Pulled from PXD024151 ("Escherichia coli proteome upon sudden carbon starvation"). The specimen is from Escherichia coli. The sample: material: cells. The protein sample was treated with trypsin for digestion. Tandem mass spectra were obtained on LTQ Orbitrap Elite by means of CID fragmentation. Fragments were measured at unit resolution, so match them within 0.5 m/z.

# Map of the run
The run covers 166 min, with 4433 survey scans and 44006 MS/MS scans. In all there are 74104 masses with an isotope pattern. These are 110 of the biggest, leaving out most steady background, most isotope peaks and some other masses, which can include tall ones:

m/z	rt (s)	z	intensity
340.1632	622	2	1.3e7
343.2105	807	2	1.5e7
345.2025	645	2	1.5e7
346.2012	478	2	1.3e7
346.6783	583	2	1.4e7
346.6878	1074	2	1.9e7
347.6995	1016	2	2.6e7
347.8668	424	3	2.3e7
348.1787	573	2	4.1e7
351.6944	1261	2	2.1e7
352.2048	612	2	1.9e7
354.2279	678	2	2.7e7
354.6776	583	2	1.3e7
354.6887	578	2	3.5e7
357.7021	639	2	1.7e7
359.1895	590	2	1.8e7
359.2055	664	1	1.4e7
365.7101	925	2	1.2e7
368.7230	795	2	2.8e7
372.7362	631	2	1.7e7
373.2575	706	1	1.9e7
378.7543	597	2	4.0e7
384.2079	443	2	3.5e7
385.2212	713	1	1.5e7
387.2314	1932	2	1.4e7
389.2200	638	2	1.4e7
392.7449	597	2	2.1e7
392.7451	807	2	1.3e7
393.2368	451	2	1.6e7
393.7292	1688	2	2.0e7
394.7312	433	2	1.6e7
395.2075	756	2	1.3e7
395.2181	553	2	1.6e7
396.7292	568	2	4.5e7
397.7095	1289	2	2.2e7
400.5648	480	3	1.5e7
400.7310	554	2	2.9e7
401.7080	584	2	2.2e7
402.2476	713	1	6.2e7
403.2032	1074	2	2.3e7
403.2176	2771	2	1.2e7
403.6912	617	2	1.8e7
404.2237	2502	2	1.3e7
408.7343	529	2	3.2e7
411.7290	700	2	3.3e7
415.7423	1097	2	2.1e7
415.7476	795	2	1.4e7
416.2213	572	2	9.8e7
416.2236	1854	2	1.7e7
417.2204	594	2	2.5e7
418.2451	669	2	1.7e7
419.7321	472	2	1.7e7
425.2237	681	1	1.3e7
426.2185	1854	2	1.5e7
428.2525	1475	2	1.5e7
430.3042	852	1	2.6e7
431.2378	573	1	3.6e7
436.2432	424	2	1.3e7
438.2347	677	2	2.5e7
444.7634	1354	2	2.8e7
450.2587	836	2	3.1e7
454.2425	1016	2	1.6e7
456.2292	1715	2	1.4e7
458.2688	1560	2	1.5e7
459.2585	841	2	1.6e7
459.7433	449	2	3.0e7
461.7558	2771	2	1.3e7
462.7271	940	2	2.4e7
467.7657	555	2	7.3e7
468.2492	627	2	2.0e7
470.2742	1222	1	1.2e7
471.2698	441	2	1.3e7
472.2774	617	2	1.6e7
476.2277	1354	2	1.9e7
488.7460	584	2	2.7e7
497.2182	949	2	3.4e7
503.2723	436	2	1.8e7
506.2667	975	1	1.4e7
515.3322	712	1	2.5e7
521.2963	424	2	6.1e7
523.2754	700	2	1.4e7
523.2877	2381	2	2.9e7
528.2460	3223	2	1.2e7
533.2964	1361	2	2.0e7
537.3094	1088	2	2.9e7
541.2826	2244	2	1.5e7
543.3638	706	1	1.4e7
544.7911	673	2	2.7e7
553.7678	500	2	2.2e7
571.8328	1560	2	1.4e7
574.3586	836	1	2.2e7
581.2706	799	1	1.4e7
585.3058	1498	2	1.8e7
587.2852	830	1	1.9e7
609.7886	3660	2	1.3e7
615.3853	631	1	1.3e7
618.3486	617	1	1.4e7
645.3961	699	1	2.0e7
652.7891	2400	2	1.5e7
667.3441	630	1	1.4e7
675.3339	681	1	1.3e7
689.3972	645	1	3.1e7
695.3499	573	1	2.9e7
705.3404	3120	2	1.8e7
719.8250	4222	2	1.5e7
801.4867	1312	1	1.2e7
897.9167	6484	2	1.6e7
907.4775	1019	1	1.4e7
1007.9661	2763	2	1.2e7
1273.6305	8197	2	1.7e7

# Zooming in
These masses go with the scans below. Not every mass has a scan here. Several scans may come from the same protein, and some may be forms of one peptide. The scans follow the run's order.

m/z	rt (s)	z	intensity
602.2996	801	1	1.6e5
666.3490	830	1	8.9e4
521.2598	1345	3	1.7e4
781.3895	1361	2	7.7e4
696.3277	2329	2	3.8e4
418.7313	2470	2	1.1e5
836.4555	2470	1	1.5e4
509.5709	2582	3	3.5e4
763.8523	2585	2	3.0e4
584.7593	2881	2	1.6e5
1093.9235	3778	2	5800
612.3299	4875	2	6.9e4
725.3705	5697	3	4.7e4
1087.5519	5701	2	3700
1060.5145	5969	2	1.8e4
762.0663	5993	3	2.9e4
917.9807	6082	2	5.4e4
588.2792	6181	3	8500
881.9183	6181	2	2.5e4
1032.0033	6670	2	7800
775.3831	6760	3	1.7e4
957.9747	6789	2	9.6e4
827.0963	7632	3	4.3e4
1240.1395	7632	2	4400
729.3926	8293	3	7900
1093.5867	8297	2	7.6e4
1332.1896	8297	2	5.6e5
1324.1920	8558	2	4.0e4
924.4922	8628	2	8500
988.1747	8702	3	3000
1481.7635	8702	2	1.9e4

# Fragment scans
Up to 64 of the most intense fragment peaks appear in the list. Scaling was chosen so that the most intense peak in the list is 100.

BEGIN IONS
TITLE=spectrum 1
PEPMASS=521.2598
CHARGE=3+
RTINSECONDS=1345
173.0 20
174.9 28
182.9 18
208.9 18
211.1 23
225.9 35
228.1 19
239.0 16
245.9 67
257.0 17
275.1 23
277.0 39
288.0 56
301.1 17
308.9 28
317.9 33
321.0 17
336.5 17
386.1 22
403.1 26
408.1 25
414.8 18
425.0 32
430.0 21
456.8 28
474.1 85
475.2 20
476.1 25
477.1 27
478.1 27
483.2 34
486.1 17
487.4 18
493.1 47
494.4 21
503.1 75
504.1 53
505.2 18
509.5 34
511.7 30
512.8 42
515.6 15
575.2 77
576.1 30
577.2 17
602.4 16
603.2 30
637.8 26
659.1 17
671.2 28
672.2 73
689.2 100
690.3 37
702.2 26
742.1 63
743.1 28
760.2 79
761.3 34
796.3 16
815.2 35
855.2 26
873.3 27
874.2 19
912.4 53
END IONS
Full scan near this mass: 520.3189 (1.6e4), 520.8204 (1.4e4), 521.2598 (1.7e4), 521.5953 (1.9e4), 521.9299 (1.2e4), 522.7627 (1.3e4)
Likeliest peptide: DGDHYATLNTAQKK
Certainty: near certain
Explained peaks: 173.0 -> b2, 275.1 -> y2, 288.0 -> b3 or y5++, 403.1 -> y3, 425.0 -> b4, 474.1 -> y4, 475.2 -> y4 isotope, 483.2 -> y13+++, 575.2 -> y5, 576.1 -> y5 isotope, 637.8 -> y11++, 659.1 -> b6, 671.2 -> y6-H2O, 689.2 -> y6, 690.3 -> y6 isotope, 760.2 -> b7, 761.3 -> b7 isotope, 855.2 -> b8-H2O, 873.3 -> b8, 874.2 -> b8 isotope

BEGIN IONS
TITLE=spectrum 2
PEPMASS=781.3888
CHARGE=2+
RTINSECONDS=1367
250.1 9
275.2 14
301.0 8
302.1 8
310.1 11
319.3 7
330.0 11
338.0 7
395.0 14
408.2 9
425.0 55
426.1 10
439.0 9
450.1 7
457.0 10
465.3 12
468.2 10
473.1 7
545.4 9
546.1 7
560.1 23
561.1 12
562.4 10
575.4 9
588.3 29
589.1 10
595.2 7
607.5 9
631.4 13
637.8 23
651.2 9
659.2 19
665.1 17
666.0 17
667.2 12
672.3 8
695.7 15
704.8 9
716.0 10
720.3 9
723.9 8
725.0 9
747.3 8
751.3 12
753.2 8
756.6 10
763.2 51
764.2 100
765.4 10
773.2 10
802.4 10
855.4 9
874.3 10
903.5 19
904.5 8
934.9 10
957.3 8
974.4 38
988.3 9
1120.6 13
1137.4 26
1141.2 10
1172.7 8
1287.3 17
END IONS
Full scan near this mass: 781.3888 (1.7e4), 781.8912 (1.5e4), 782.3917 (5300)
Same neutral mass as scan 1, in a different charge state and at about the same time. Recurring here: that scan's b4, b6, y2, y5 and y11++.
Likeliest peptide: DGDHYATLNTAQKK
Certainty: near certain
Explained peaks: 275.2 -> y2, 425.0 -> b4, 426.1 -> b4 isotope, 560.1 -> a5, 575.4 -> y5, 588.3 -> b5, 589.1 -> b5 isotope, 637.8 -> y11++, 659.2 -> b6, 672.3 -> y6-NH3, 723.9 -> y13++, 802.4 -> y7, 855.4 -> b8-H2O, 903.5 -> y8, 904.5 -> y8 isotope, 957.3 -> y9-NH3, 974.4 -> y9, 1137.4 -> y10

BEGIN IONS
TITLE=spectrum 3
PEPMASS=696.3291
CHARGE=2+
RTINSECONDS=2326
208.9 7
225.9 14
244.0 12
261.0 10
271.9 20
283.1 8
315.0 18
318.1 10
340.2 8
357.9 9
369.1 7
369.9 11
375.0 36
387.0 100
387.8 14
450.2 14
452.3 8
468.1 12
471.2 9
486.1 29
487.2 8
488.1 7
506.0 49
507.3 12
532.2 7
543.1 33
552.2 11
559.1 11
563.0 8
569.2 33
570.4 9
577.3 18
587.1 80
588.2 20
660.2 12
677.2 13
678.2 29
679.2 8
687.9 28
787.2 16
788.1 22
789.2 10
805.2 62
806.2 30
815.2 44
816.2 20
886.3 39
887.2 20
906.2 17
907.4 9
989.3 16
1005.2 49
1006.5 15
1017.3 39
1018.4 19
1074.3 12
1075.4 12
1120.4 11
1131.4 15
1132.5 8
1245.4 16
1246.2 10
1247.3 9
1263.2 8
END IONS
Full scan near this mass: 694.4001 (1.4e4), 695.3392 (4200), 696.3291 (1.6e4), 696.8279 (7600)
Likeliest peptide: RDDVTPMAMGGNK
Certainty: near certain
Explained peaks: 244.0 -> a2 or y2-NH3, 261.0 -> y2, 271.9 -> b2, 318.1 -> y3, 369.1 -> b3-H2O, 369.9 -> b3-NH3, 375.0 -> y4, 387.0 -> b3, 387.8 -> b3 isotope, 468.1 -> b4-H2O, 486.1 -> b4, 487.2 -> b4 isotope, 506.0 -> y5, 559.1 -> a5, 569.2 -> b5-H2O, 587.1 -> b5, 588.2 -> b5 isotope, 787.2 -> a7 or y8-H2O, 805.2 -> y8, 806.2 -> y8 isotope, 815.2 -> b7, 816.2 -> b7 isotope, 886.3 -> b8, 887.2 -> b8 isotope, 906.2 -> y9, 989.3 -> a9, 1005.2 -> y10, 1017.3 -> b9, 1018.4 -> b9 isotope, 1074.3 -> b10, 1120.4 -> y11, 1131.4 -> b11, 1132.5 -> b11 isotope, 1245.4 -> b12, 1246.2 -> b12 isotope

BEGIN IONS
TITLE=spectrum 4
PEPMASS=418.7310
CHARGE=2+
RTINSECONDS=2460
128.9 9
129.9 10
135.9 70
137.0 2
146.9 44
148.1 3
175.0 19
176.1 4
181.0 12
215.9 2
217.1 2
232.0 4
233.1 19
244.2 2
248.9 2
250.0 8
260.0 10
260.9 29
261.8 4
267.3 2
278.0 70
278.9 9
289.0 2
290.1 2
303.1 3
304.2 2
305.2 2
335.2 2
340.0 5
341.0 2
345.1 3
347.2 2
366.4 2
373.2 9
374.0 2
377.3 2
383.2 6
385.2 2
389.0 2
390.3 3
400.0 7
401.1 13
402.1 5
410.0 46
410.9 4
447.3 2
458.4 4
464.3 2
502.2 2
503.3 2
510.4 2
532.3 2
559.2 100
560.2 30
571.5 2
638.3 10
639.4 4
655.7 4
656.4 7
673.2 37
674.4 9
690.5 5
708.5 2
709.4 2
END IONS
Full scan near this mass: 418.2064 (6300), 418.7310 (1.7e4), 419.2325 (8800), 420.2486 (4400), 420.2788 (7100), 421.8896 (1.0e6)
Likeliest peptide: YNGELIK
Certainty: near certain
Explained peaks: 128.9 -> y1-H2O, 129.9 -> y1-NH3, 146.9 -> y1, 250.0 -> a2, 260.0 -> b2-H2O, 260.9 -> b2-NH3, 278.0 -> b2, 373.2 -> y3, 410.0 -> precursor-H2O++, 502.2 -> y4, 559.2 -> y5, 560.2 -> y5 isotope, 673.2 -> y6, 674.4 -> y6 isotope

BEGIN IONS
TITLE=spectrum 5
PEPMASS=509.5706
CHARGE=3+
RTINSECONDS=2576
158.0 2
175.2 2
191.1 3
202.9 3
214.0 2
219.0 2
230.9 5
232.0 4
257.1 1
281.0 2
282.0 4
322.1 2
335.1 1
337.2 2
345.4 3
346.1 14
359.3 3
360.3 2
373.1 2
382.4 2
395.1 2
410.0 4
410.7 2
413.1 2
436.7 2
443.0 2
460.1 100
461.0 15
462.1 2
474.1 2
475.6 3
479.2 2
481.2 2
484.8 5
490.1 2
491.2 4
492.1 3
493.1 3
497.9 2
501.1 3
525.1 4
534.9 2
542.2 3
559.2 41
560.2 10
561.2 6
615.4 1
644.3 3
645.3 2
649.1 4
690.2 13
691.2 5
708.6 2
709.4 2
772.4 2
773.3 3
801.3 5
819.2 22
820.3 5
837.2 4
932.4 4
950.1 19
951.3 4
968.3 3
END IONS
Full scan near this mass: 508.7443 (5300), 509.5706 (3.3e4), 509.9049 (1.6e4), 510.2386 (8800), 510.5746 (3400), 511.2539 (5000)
Likeliest peptide: ETKGYEEMVNNGR
Certainty: near certain
Explained peaks: 158.0 -> y1-NH3, 202.9 -> a2, 346.1 -> y3, 460.1 -> y4, 461.0 -> y4 isotope, 484.8 -> b8++, 559.2 -> y5, 560.2 -> y5 isotope, 690.2 -> y6, 801.3 -> y7-H2O, 819.2 -> y7 or b7-H2O, 837.2 -> b7, 968.3 -> b8

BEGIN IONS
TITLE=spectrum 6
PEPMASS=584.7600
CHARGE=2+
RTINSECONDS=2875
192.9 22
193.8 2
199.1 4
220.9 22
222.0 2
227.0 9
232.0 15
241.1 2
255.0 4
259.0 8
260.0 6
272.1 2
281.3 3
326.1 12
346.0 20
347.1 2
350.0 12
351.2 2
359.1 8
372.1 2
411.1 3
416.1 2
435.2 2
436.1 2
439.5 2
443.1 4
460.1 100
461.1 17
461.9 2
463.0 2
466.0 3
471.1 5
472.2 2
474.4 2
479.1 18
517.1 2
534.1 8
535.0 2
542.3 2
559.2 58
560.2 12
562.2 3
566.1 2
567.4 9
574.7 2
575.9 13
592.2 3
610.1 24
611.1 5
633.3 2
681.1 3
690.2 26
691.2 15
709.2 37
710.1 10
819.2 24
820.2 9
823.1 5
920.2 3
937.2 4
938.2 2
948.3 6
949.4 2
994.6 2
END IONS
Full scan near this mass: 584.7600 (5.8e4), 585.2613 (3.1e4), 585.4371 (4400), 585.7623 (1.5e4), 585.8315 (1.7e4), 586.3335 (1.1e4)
Against scan 5, the neutral mass is about 358.18 Da lighter. Recurring here: that scan's y3, y4, y5 and y6. Shifted by that mass: that scan's b7 to 479.1 (b4 here), b8 to 610.1 (b5 here).
Likeliest peptide: GYEEMVNNGR
Certainty: near certain
Explained peaks: 192.9 -> a2, 220.9 -> b2, 232.0 -> y2, 346.0 -> y3, 350.0 -> b3, 351.2 -> b3 isotope, 443.1 -> y4-NH3, 460.1 -> y4, 479.1 -> b4, 559.2 -> y5, 560.2 -> y5 isotope, 575.9 -> precursor-H2O++, 592.2 -> b5-H2O, 610.1 -> b5, 611.1 -> b5 isotope, 690.2 -> y6, 709.2 -> b6, 710.1 -> b6 isotope, 819.2 -> y7, 820.2 -> y7 isotope, 920.2 -> b8-NH3, 937.2 -> b8, 938.2 -> b8 isotope, 948.3 -> y8, 949.4 -> y8 isotope

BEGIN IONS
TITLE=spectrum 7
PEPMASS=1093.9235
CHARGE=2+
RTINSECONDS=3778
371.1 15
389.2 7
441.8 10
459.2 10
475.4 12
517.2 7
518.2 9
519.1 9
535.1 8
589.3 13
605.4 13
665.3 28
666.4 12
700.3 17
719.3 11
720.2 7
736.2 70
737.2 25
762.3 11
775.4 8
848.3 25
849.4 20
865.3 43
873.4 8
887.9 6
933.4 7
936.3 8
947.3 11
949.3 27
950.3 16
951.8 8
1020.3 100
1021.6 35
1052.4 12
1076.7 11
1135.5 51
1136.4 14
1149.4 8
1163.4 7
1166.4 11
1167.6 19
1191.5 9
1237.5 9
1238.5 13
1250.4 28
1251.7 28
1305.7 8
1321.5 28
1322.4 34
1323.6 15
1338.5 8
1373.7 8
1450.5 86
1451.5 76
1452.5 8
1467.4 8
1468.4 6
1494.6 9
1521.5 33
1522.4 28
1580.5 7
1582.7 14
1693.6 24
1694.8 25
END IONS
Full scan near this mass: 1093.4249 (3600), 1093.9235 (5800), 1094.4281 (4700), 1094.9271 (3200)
Likeliest peptide: unidentified

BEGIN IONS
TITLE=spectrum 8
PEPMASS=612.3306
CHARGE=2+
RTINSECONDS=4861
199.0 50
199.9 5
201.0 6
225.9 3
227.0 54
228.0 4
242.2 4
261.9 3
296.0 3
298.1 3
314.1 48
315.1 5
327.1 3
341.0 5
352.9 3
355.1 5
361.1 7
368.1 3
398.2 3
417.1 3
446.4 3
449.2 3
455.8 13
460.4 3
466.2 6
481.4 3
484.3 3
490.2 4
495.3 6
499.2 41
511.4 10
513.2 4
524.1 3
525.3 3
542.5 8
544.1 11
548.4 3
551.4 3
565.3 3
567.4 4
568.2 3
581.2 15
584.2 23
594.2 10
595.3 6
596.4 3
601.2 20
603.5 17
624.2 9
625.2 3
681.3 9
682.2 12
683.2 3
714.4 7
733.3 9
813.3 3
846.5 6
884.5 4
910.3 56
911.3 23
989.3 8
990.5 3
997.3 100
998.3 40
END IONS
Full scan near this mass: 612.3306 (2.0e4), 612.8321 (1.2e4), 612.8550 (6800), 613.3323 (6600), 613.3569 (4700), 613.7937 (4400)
Likeliest peptide: IISPMTGYVSR
Certainty: near certain
Explained peaks: 199.0 -> a2, 227.0 -> b2, 261.9 -> y2, 296.0 -> b3-H2O, 314.1 -> b3, 361.1 -> y3, 455.8 -> y8++, 499.2 -> y9++, 524.1 -> y4, 581.2 -> y5, 682.2 -> y6, 683.2 -> y6 isotope, 813.3 -> y7, 910.3 -> y8, 911.3 -> y8 isotope, 997.3 -> y9, 998.3 -> y9 isotope

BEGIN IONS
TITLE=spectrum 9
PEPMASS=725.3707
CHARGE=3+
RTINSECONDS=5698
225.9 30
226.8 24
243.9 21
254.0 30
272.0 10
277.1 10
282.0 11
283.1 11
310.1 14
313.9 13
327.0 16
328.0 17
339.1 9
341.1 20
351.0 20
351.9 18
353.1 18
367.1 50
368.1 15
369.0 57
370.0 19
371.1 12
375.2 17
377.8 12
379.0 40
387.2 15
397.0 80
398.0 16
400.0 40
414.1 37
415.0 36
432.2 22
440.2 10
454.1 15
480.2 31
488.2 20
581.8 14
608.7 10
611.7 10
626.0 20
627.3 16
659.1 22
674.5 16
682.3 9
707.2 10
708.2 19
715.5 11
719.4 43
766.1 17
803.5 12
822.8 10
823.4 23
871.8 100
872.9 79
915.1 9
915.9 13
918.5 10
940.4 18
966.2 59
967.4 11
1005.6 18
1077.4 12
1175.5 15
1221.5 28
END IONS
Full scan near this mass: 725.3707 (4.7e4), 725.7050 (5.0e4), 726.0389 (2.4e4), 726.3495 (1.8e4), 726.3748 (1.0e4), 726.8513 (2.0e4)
Likeliest peptide: QDTSPDTLVVTANRFEQPR
Certainty: near certain
Explained peaks: 225.9 -> b2-H2O, 243.9 -> b2, 254.0 -> y2-H2O, 272.0 -> y2, 327.0 -> b3-H2O, 328.0 -> b3-NH3, 400.0 -> y3, 414.1 -> b4-H2O, 581.8 -> y15+++, 626.0 -> b6-H2O, 659.1 -> y11++ or y5-NH3, 715.5 -> y12++, 719.4 -> precursor-H2O+++, 766.1 -> y13++, 823.4 -> b15++ or y14++, 871.8 -> y15++, 915.9 -> y16++, 966.2 -> y17++

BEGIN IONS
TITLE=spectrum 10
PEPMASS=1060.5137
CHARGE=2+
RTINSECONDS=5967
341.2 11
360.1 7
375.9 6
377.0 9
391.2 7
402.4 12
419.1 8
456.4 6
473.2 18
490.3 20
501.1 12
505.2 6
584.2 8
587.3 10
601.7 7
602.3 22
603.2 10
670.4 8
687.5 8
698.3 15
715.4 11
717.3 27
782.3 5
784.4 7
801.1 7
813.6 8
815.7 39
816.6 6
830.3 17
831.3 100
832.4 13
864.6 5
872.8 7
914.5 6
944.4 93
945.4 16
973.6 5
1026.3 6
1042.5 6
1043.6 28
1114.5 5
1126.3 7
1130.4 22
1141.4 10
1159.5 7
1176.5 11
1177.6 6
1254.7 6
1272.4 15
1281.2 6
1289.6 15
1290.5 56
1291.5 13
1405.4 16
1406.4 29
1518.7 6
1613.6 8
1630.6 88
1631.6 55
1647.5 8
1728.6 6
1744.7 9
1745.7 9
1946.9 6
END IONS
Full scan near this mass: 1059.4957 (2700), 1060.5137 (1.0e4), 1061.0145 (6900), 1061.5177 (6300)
Likeliest peptide: VYLNPQDC[+57.0215]SVINDEALNR
Certainty: near certain
Explained peaks: 375.9 -> b3, 402.4 -> y3, 456.4 -> y4-NH3, 473.2 -> y4 or b4-NH3, 490.3 -> b4, 584.2 -> y5-H2O, 587.3 -> b5, 602.3 -> y5, 603.2 -> y5 isotope, 687.5 -> a6, 698.3 -> b6-NH3, 715.4 -> b6, 717.3 -> y6, 815.7 -> y14++, 830.3 -> b7, 831.3 -> y7, 832.4 -> y7 isotope, 872.8 -> y15++, 944.4 -> y8, 945.4 -> y8 isotope, 1026.3 -> y9-NH3, 1043.6 -> y9, 1130.4 -> y10, 1159.5 -> b10-NH3, 1176.5 -> b10, 1177.6 -> b10 isotope, 1272.4 -> b11-NH3 or y11-H2O, 1289.6 -> b11, 1290.5 -> y11, 1291.5 -> y11 isotope, 1405.4 -> y12, 1518.7 -> b13, 1613.6 -> y14-NH3, 1630.6 -> y14, 1631.6 -> y14 isotope, 1647.5 -> b14, 1744.7 -> y15, 1745.7 -> y15 isotope

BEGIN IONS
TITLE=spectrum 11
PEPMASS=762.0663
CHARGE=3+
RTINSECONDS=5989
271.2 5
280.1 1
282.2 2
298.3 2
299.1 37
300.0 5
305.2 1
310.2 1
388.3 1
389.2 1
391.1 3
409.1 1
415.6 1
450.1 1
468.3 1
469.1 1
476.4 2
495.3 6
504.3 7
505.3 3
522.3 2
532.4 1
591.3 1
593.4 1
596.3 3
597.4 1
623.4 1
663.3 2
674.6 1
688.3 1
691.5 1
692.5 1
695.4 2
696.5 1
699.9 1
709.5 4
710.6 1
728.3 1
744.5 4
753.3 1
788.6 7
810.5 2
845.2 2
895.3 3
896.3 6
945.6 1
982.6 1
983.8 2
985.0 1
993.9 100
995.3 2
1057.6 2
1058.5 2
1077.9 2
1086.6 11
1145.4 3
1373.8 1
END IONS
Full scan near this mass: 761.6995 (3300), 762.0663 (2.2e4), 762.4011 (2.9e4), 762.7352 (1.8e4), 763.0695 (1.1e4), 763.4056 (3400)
Likeliest peptide: IGQPVTITTDIYGDDVKYTGK
Certainty: near certain
Explained peaks: 271.2 -> a3, 299.1 -> b3, 495.3 -> b5, 695.4 -> y6, 709.5 -> b7, 710.6 -> b7 isotope, 788.6 -> y14++, 895.3 -> y16++, 993.9 -> y18++, 1145.4 -> y10

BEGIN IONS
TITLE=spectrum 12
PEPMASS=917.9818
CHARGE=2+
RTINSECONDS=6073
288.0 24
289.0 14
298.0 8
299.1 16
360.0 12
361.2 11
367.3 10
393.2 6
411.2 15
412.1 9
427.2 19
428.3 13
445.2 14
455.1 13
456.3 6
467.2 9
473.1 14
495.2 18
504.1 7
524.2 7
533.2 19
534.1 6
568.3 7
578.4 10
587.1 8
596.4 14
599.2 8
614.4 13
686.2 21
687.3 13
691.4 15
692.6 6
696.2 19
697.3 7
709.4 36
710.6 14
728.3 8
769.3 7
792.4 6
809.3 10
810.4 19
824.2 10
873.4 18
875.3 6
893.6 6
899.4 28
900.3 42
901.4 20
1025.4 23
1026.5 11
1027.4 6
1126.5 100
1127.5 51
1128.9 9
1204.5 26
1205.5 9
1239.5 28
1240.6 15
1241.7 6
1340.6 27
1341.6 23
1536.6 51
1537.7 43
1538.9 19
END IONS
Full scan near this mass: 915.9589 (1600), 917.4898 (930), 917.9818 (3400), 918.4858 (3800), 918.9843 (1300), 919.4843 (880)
Compared with scan 11, the neutral mass is about 449.23 Da lighter. Recurring here: scan 11's b3, b5 and b7. Shifted by that mass, divided by the ion's charge: that scan's y10 to 696.2 (y6 here), y18++ to 769.3 (y14++ here).
Likeliest peptide: IGQPVTITTDIYGDDVK
Certainty: near certain
Explained peaks: 299.1 -> b3, 467.2 -> a5, 495.2 -> b5, 504.1 -> y9-H2O++, 533.2 -> y5, 534.1 -> y5 isotope, 568.3 -> a6, 578.4 -> b6-H2O, 596.4 -> b6, 691.4 -> b7-H2O, 692.6 -> b7-H2O isotope, 696.2 -> y6, 697.3 -> y6 isotope, 709.4 -> b7, 710.6 -> b7 isotope, 769.3 -> y14++, 809.3 -> y7, 810.4 -> b8, 893.6 -> b9-H2O, 1025.4 -> y9, 1026.5 -> b10, 1027.4 -> b10 isotope, 1126.5 -> y10, 1127.5 -> y10 isotope, 1239.5 -> y11, 1240.6 -> y11 isotope, 1340.6 -> y12, 1536.6 -> y14, 1537.7 -> y14 isotope

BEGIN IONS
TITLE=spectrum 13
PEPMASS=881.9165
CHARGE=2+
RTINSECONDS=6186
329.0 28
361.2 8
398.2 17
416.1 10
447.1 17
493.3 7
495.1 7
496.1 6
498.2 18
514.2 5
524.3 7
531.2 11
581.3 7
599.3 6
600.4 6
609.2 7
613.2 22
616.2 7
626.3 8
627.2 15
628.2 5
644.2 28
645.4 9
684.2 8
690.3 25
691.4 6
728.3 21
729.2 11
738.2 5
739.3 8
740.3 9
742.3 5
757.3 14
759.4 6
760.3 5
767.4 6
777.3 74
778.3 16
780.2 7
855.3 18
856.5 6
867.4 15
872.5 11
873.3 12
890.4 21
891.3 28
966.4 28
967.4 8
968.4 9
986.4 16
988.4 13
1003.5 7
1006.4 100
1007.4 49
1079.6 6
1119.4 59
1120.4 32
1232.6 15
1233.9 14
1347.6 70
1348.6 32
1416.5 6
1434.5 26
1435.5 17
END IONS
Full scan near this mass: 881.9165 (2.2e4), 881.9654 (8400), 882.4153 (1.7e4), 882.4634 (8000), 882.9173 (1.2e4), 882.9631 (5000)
Likeliest peptide: NDVSDLIDYDDHTLK
Certainty: near certain
Explained peaks: 329.0 -> b3, 361.2 -> y3, 398.2 -> b4-H2O, 416.1 -> b4, 498.2 -> y4, 514.2 -> b5-NH3, 531.2 -> b5, 613.2 -> y5, 616.2 -> a6, 626.3 -> b6-H2O, 627.2 -> b6-NH3, 628.2 -> b6-NH3 isotope, 644.2 -> b6, 645.4 -> b6 isotope, 728.3 -> y6, 729.2 -> y6 isotope, 739.3 -> b7-H2O, 740.3 -> b7-NH3, 757.3 -> b7, 767.4 -> y13++, 855.3 -> b8-NH3, 872.5 -> b8, 891.3 -> y7, 988.4 -> y8-H2O, 1006.4 -> y8, 1007.4 -> y8 isotope, 1119.4 -> y9, 1120.4 -> y9 isotope, 1232.6 -> y10, 1347.6 -> y11, 1348.6 -> y11 isotope, 1434.5 -> y12, 1435.5 -> y12 isotope

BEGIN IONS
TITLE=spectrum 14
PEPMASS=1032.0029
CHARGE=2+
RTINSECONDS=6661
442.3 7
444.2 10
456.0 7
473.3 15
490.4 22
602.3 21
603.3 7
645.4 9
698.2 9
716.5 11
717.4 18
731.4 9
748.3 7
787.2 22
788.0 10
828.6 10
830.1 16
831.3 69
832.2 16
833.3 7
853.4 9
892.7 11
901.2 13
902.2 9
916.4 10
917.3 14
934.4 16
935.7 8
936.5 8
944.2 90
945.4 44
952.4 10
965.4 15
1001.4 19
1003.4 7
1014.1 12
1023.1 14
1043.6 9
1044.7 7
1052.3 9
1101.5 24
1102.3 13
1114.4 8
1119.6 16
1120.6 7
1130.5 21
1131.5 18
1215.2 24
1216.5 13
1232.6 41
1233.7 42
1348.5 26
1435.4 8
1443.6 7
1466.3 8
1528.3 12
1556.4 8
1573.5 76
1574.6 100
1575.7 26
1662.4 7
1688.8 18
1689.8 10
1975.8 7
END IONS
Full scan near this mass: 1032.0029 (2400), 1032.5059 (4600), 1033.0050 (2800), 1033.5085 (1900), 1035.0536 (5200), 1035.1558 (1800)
Relative to scan 10, the neutral mass is about 57.02 Da lighter. Shared peaks include that scan's b4, y5, y6, y7, y8, y9 and y10. Moved by the same mass: scan 10's b10 to 1119.6, b11 to 1232.6, y11 to 1233.7, y12 to 1348.5, y14 to 1573.5.
Likeliest peptide: VYLNPQDCSVINDEALNR
Certainty: near certain
Explained peaks: 473.3 -> y4 or b4-NH3, 490.4 -> b4, 602.3 -> y5, 603.3 -> y5 isotope, 698.2 -> b6-NH3, 717.4 -> y6, 831.3 -> y7, 832.2 -> y7 isotope, 901.2 -> y16++, 916.4 -> b8-NH3, 944.2 -> y8, 945.4 -> y8 isotope, 1003.4 -> b9-NH3, 1023.1 -> precursor-H2O++, 1043.6 -> y9, 1044.7 -> y9 isotope, 1101.5 -> b10-H2O, 1119.6 -> b10, 1120.6 -> b10 isotope, 1130.5 -> y10, 1131.5 -> y10 isotope, 1216.5 -> y11-NH3, 1232.6 -> b11, 1233.7 -> y11, 1348.5 -> y12, 1443.6 -> b13-H2O, 1573.5 -> y14

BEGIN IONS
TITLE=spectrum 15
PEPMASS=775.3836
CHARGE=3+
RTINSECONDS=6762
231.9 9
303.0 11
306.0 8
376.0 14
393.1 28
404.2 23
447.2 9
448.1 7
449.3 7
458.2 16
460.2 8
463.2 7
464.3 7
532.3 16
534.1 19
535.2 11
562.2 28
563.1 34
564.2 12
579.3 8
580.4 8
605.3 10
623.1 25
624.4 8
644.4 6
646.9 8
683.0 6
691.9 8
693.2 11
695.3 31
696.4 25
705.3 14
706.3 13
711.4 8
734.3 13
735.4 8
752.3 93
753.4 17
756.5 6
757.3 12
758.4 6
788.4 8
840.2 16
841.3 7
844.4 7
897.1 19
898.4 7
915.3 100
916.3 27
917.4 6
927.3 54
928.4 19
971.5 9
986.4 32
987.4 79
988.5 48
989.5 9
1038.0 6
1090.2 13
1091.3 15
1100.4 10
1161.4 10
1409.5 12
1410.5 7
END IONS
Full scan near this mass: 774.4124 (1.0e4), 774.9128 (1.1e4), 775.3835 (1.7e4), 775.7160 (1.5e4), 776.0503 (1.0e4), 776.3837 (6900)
Likeliest peptide: IANLFDKDYETVYGYQTAGR
Certainty: near certain
Explained peaks: 404.2 -> y4, 458.2 -> y8++, 532.3 -> y5, 605.3 -> b10++, 623.1 -> y11++, 646.9 -> b11-H2O++, 695.3 -> y6, 705.3 -> b12++, 734.3 -> y7-H2O, 752.3 -> y7, 753.4 -> y7 isotope, 897.1 -> b15++, 898.4 -> y8-NH3, 915.3 -> y8, 916.3 -> y8 isotope, 1038.0 -> b18-H2O++, 1409.5 -> b12, 1410.5 -> b12 isotope

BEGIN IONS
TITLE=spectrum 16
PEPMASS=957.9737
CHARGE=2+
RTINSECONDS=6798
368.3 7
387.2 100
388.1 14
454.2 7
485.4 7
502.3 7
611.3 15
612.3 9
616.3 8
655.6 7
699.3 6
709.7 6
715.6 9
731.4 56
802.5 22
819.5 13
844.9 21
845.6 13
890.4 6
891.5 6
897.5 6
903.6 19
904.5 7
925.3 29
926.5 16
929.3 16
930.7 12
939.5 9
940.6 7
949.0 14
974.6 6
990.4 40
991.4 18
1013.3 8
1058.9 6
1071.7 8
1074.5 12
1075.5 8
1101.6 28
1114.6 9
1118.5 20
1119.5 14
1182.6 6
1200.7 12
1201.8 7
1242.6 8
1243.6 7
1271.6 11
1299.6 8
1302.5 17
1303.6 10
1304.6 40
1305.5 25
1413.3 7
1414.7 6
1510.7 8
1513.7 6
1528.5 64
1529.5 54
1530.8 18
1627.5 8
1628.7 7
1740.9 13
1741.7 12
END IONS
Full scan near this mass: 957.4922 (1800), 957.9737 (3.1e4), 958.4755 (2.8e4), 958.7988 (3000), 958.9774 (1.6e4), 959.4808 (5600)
Likeliest peptide: [-17.0265]-QDIDRWQSTSVNDVLR
Certainty: near certain
Explained peaks: 387.2 -> y3, 388.1 -> y3 isotope, 502.3 -> y4, 611.3 -> b5, 616.3 -> y5, 731.4 -> y12++, 802.5 -> y7, 844.9 -> y14++, 903.6 -> y8, 904.5 -> y8 isotope, 925.3 -> b7, 926.5 -> b7 isotope, 949.0 -> precursor-H2O++, 990.4 -> y9, 991.4 -> y9 isotope, 1118.5 -> y10, 1119.5 -> y10 isotope, 1299.6 -> b11, 1304.6 -> y11, 1305.5 -> y11 isotope, 1510.7 -> b13-H2O, 1528.5 -> b13, 1529.5 -> b13 isotope, 1740.9 -> b15, 1741.7 -> b15 isotope

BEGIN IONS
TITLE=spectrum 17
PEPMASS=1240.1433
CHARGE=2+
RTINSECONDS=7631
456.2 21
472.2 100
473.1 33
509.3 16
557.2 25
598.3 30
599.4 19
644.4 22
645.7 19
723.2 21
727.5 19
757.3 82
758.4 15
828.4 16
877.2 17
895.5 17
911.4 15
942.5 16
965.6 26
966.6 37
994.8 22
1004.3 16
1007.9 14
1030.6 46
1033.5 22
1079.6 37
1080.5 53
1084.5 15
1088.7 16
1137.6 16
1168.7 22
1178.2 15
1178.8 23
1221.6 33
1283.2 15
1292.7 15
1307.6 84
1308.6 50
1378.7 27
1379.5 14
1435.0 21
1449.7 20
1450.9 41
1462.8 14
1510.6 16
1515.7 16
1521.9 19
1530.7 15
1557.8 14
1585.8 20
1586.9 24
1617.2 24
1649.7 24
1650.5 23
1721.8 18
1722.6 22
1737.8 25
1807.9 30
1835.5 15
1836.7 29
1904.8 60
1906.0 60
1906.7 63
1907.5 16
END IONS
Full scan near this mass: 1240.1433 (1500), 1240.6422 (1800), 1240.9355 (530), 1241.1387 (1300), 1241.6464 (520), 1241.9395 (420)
Likeliest peptide: STWVTPSAEAAAEVNAHLTAPLSR
Certainty: near certain
Explained peaks: 456.2 -> b4-H2O, 472.2 -> y4, 473.1 -> y4 isotope, 557.2 -> b5-H2O, 644.4 -> y6, 757.3 -> y7, 758.4 -> y7 isotope, 965.6 -> y9, 1030.6 -> b10, 1079.6 -> y10, 1178.8 -> y11, 1307.6 -> y12, 1308.6 -> y12 isotope, 1378.7 -> y13, 1379.5 -> y13 isotope, 1449.7 -> y14, 1585.8 -> b16, 1586.9 -> b16 isotope, 1649.7 -> y16, 1650.5 -> y16 isotope, 1722.6 -> b17, 1807.9 -> y18, 1904.8 -> y19, 1906.0 -> y19 isotope

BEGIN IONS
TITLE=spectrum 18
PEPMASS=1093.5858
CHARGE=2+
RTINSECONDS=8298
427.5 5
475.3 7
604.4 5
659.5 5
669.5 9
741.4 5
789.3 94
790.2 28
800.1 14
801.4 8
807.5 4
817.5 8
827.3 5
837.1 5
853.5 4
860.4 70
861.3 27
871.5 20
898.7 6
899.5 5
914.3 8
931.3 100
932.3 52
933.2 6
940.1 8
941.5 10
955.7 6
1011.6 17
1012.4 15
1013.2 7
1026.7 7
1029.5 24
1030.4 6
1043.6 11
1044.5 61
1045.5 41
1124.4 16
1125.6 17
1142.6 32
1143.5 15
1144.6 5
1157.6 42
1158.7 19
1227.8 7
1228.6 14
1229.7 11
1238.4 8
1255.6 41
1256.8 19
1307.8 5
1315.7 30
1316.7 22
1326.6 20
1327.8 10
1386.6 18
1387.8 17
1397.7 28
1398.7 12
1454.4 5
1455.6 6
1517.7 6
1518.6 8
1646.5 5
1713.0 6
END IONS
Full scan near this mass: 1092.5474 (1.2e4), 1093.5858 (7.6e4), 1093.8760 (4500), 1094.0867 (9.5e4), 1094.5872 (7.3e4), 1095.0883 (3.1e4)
Likeliest peptide: VILSQQMASAIIAAGQEEAQK
Certainty: near certain
Explained peaks: 475.3 -> y4, 789.3 -> y7, 790.2 -> y7 isotope, 853.5 -> b8-H2O, 860.4 -> y8, 861.3 -> y8 isotope, 871.5 -> b8, 914.3 -> y9-NH3, 931.3 -> y9, 932.3 -> y9 isotope, 941.5 -> b9-NH3, 1029.5 -> b10, 1030.4 -> b10 isotope, 1044.5 -> y10, 1045.5 -> y10 isotope, 1125.6 -> b11-NH3, 1142.6 -> b11, 1143.5 -> b11 isotope, 1157.6 -> y11, 1158.7 -> y11 isotope, 1228.6 -> y12, 1229.7 -> y12 isotope, 1255.6 -> b12, 1256.8 -> b12 isotope, 1315.7 -> y13, 1316.7 -> y13 isotope, 1326.6 -> b13, 1327.8 -> b13 isotope, 1386.6 -> y14, 1387.8 -> y14 isotope, 1397.7 -> b14, 1398.7 -> b14 isotope, 1517.7 -> y15

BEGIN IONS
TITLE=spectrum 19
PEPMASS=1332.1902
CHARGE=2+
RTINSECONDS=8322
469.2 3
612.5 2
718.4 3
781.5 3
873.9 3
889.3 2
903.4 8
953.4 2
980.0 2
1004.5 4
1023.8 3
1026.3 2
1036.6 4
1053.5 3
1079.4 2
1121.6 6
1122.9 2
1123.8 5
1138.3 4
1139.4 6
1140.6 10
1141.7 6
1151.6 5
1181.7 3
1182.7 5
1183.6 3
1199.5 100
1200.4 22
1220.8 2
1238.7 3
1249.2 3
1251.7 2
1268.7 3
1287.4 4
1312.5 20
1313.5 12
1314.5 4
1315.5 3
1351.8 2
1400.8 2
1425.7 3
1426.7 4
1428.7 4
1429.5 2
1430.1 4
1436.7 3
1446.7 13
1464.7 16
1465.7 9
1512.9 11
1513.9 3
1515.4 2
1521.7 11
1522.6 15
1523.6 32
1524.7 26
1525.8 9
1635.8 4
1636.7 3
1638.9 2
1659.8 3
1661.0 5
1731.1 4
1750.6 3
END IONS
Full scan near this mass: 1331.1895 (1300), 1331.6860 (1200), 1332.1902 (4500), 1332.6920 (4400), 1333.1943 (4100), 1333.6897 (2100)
Likeliest peptide: VVGLDM[+15.9949]GTGSAFSLLPAQNATGNWIK
Certainty: very likely
Explained peaks: 718.4 -> y6, 903.4 -> y8, 1004.5 -> b11, 1151.6 -> b12, 1181.7 -> y11-H2O, 1199.5 -> y11, 1200.4 -> y11 isotope, 1238.7 -> b13, 1312.5 -> y12, 1313.5 -> y12 isotope, 1351.8 -> b14, 1425.7 -> y13, 1436.7 -> a15, 1446.7 -> b15-H2O, 1464.7 -> b15, 1465.7 -> b15 isotope, 1512.9 -> y14, 1513.9 -> y14 isotope, 1659.8 -> y15

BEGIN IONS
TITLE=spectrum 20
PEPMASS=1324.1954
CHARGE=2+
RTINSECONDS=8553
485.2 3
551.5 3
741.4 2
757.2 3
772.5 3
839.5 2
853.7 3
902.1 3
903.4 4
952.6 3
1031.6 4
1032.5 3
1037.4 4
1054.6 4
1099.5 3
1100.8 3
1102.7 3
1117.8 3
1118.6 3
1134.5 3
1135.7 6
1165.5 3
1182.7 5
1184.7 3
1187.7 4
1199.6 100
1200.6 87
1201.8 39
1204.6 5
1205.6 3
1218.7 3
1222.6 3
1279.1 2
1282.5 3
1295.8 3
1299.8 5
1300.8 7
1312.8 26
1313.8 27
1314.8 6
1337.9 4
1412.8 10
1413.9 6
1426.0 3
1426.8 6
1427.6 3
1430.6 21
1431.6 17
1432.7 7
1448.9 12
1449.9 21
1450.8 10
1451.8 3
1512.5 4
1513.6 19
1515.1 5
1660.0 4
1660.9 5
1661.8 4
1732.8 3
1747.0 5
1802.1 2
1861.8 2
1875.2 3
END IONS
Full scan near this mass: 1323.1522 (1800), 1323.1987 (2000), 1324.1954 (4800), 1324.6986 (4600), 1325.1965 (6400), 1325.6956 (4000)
Compared with scan 19, this peptide measures about 15.99 Da lighter. Recurring here: scan 19's y8, y11, y12, y13 and y15. Shifted by that mass: scan 19's b12 to 1135.7, b13 to 1222.6, b15 to 1448.9.
Likeliest peptide: VVGLDMGTGSAFSLLPAQNATGNWIK
Certainty: very likely
Explained peaks: 757.2 -> y14++, 772.5 -> y7-NH3, 903.4 -> y8, 1031.6 -> y9, 1032.5 -> y9 isotope, 1102.7 -> y10, 1117.8 -> b12-H2O, 1135.7 -> b12, 1182.7 -> y11-NH3, 1199.6 -> y11, 1200.6 -> y11 isotope, 1204.6 -> b13-H2O, 1205.6 -> b13-H2O isotope, 1222.6 -> b13, 1295.8 -> y12-NH3, 1312.8 -> y12, 1426.0 -> y13, 1430.6 -> b15-H2O, 1431.6 -> b15-H2O isotope, 1448.9 -> b15, 1660.0 -> y15, 1660.9 -> y15 isotope, 1875.2 -> y18

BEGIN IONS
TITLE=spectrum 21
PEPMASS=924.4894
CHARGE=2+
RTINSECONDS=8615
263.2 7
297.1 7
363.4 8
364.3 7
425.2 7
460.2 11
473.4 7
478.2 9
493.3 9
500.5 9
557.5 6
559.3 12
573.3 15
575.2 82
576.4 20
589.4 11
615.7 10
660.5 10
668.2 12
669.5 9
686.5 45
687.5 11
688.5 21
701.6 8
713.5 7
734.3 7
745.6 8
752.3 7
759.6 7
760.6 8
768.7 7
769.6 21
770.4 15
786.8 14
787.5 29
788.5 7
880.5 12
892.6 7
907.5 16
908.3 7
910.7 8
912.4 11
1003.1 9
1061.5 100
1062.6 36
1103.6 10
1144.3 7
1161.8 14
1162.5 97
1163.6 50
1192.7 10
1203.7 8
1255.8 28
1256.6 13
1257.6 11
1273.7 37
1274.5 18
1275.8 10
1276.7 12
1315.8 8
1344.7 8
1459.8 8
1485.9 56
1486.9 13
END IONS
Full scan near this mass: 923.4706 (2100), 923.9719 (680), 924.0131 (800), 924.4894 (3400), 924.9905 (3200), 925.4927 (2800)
Likeliest peptide: M[+15.9949]TNPLLTPFELPPFSK
Certainty: near certain
Explained peaks: 460.2 -> b4, 478.2 -> y4, 557.5 -> y5-H2O, 573.3 -> b5, 575.2 -> y5, 576.4 -> y5 isotope, 668.2 -> b6-H2O, 686.5 -> b6, 687.5 -> b6 isotope, 688.5 -> y6, 769.6 -> b7-H2O, 787.5 -> b7, 788.5 -> b7 isotope, 1061.5 -> y9, 1062.6 -> y9 isotope, 1162.5 -> y10, 1163.6 -> y10 isotope, 1255.8 -> b11-H2O, 1256.6 -> b11-H2O isotope, 1273.7 -> b11, 1275.8 -> y11, 1485.9 -> y13, 1486.9 -> y13 isotope

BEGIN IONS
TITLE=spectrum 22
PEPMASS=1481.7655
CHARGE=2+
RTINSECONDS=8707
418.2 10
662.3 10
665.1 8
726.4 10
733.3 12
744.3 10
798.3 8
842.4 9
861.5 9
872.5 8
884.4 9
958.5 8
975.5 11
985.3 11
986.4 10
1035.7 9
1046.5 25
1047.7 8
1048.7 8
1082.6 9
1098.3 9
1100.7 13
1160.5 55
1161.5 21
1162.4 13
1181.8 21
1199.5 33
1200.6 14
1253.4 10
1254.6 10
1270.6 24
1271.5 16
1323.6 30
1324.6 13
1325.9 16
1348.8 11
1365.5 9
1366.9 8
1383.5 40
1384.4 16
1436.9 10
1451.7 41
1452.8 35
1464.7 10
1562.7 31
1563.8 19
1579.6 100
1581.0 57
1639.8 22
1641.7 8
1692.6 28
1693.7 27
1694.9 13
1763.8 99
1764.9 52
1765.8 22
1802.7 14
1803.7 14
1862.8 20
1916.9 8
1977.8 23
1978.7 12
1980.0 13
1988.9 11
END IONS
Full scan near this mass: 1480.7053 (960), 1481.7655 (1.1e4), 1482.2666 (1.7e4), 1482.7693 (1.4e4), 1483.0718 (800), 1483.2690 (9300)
Likeliest peptide: DAVTSAQAQLDVAIQQYNANQAMILGTK
Certainty: near certain
Explained peaks: 418.2 -> y4, 662.3 -> y6, 726.4 -> b8-H2O, 733.3 -> y7, 744.3 -> b8, 861.5 -> y8, 872.5 -> b9, 958.5 -> y9-NH3, 975.5 -> y9, 985.3 -> b10, 1046.5 -> y10, 1047.7 -> y10 isotope, 1082.6 -> b11-H2O, 1100.7 -> b11, 1160.5 -> y11, 1161.5 -> y11 isotope, 1199.5 -> b12, 1200.6 -> b12 isotope, 1253.4 -> b13-NH3, 1270.6 -> b13, 1271.5 -> b13 isotope, 1323.6 -> y12, 1324.6 -> y12 isotope, 1383.5 -> b14, 1384.4 -> b14 isotope, 1451.7 -> y13, 1452.8 -> y13 isotope, 1562.7 -> y14-NH3, 1563.8 -> y14-NH3 isotope, 1579.6 -> y14, 1639.8 -> b16, 1692.6 -> y15, 1693.7 -> y15 isotope, 1763.8 -> y16, 1764.9 -> y16 isotope, 1802.7 -> b17, 1803.7 -> b17 isotope, 1862.8 -> y17, 1916.9 -> b18, 1977.8 -> y18, 1978.7 -> y18 isotope

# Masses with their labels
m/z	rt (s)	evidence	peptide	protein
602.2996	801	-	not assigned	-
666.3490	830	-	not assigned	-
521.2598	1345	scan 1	DGDHYATLNTAQKK	prlC
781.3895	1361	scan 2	DGDHYATLNTAQKK	prlC
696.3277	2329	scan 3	RDDVTPMAMGGNK	dcyD
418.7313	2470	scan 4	YNGELIK	btuB
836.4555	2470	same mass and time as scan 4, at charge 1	YNGELIK	btuB
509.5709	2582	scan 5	ETKGYEEMVNNGR	glcG
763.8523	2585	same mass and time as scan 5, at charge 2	ETKGYEEMVNNGR	glcG
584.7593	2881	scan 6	GYEEMVNNGR	glcG
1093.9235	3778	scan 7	not assigned	-
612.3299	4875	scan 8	IISPMTGYVSR	emrA
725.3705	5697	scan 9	QDTSPDTLVVTANRFEQPR	btuB
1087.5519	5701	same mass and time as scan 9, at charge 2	QDTSPDTLVVTANRFEQPR	btuB
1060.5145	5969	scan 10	VYLNPQDC[+57.0215]SVINDEALNR	yeaD
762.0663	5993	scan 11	IGQPVTITTDIYGDDVKYTGK	emrA
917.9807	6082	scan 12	IGQPVTITTDIYGDDVK	emrA
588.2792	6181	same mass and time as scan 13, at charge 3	NDVSDLIDYDDHTLK	btuB
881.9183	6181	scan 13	NDVSDLIDYDDHTLK	btuB
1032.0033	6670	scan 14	VYLNPQDCSVINDEALNR	yeaD
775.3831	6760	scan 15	IANLFDKDYETVYGYQTAGR	btuB
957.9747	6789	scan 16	[-17.0265]-QDIDRWQSTSVNDVLR	btuB
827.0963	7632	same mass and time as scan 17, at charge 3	STWVTPSAEAAAEVNAHLTAPLSR	mnmG
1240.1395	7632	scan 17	STWVTPSAEAAAEVNAHLTAPLSR	mnmG
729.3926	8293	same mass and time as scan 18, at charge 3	VILSQQMASAIIAAGQEEAQK	glcG
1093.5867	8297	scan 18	VILSQQMASAIIAAGQEEAQK	glcG
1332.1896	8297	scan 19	VVGLDM[+15.9949]GTGSAFSLLPAQNATGNWIK	emrA
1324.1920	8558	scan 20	VVGLDMGTGSAFSLLPAQNATGNWIK	emrA
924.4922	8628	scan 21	M[+15.9949]TNPLLTPFELPPFSK	prlC
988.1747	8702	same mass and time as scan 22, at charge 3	DAVTSAQAQLDVAIQQYNANQAMILGTK	emrA
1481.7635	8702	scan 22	DAVTSAQAQLDVAIQQYNANQAMILGTK	emrA

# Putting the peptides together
- Scans 1, 2 and 21: 2 peptides of Oligopeptidase A (prlC, P27298). These scans cover residues 1-16 and 115-128 of its 680 residues.
- Scans 4, 9, 13, 15 and 16: 5 peptides of Vitamin B12 transporter BtuB (btuB, P06129). These scans cover residues 21-39, 52-67, 276-282, 458-472 and 585-604 of its 614 residues.
- Scans 5, 6 and 18: 3 peptides of Protein GlcG (glcG, P0AEQ1). These scans cover residues 5-25 and 71-83 of its 134 residues.
- Scans 8, 11, 12, 19, 20 and 22: 5 peptides of Multidrug export protein EmrA (emrA, P27303). These scans cover residues 165-192, 218-228 and 268-314 of its 390 residues.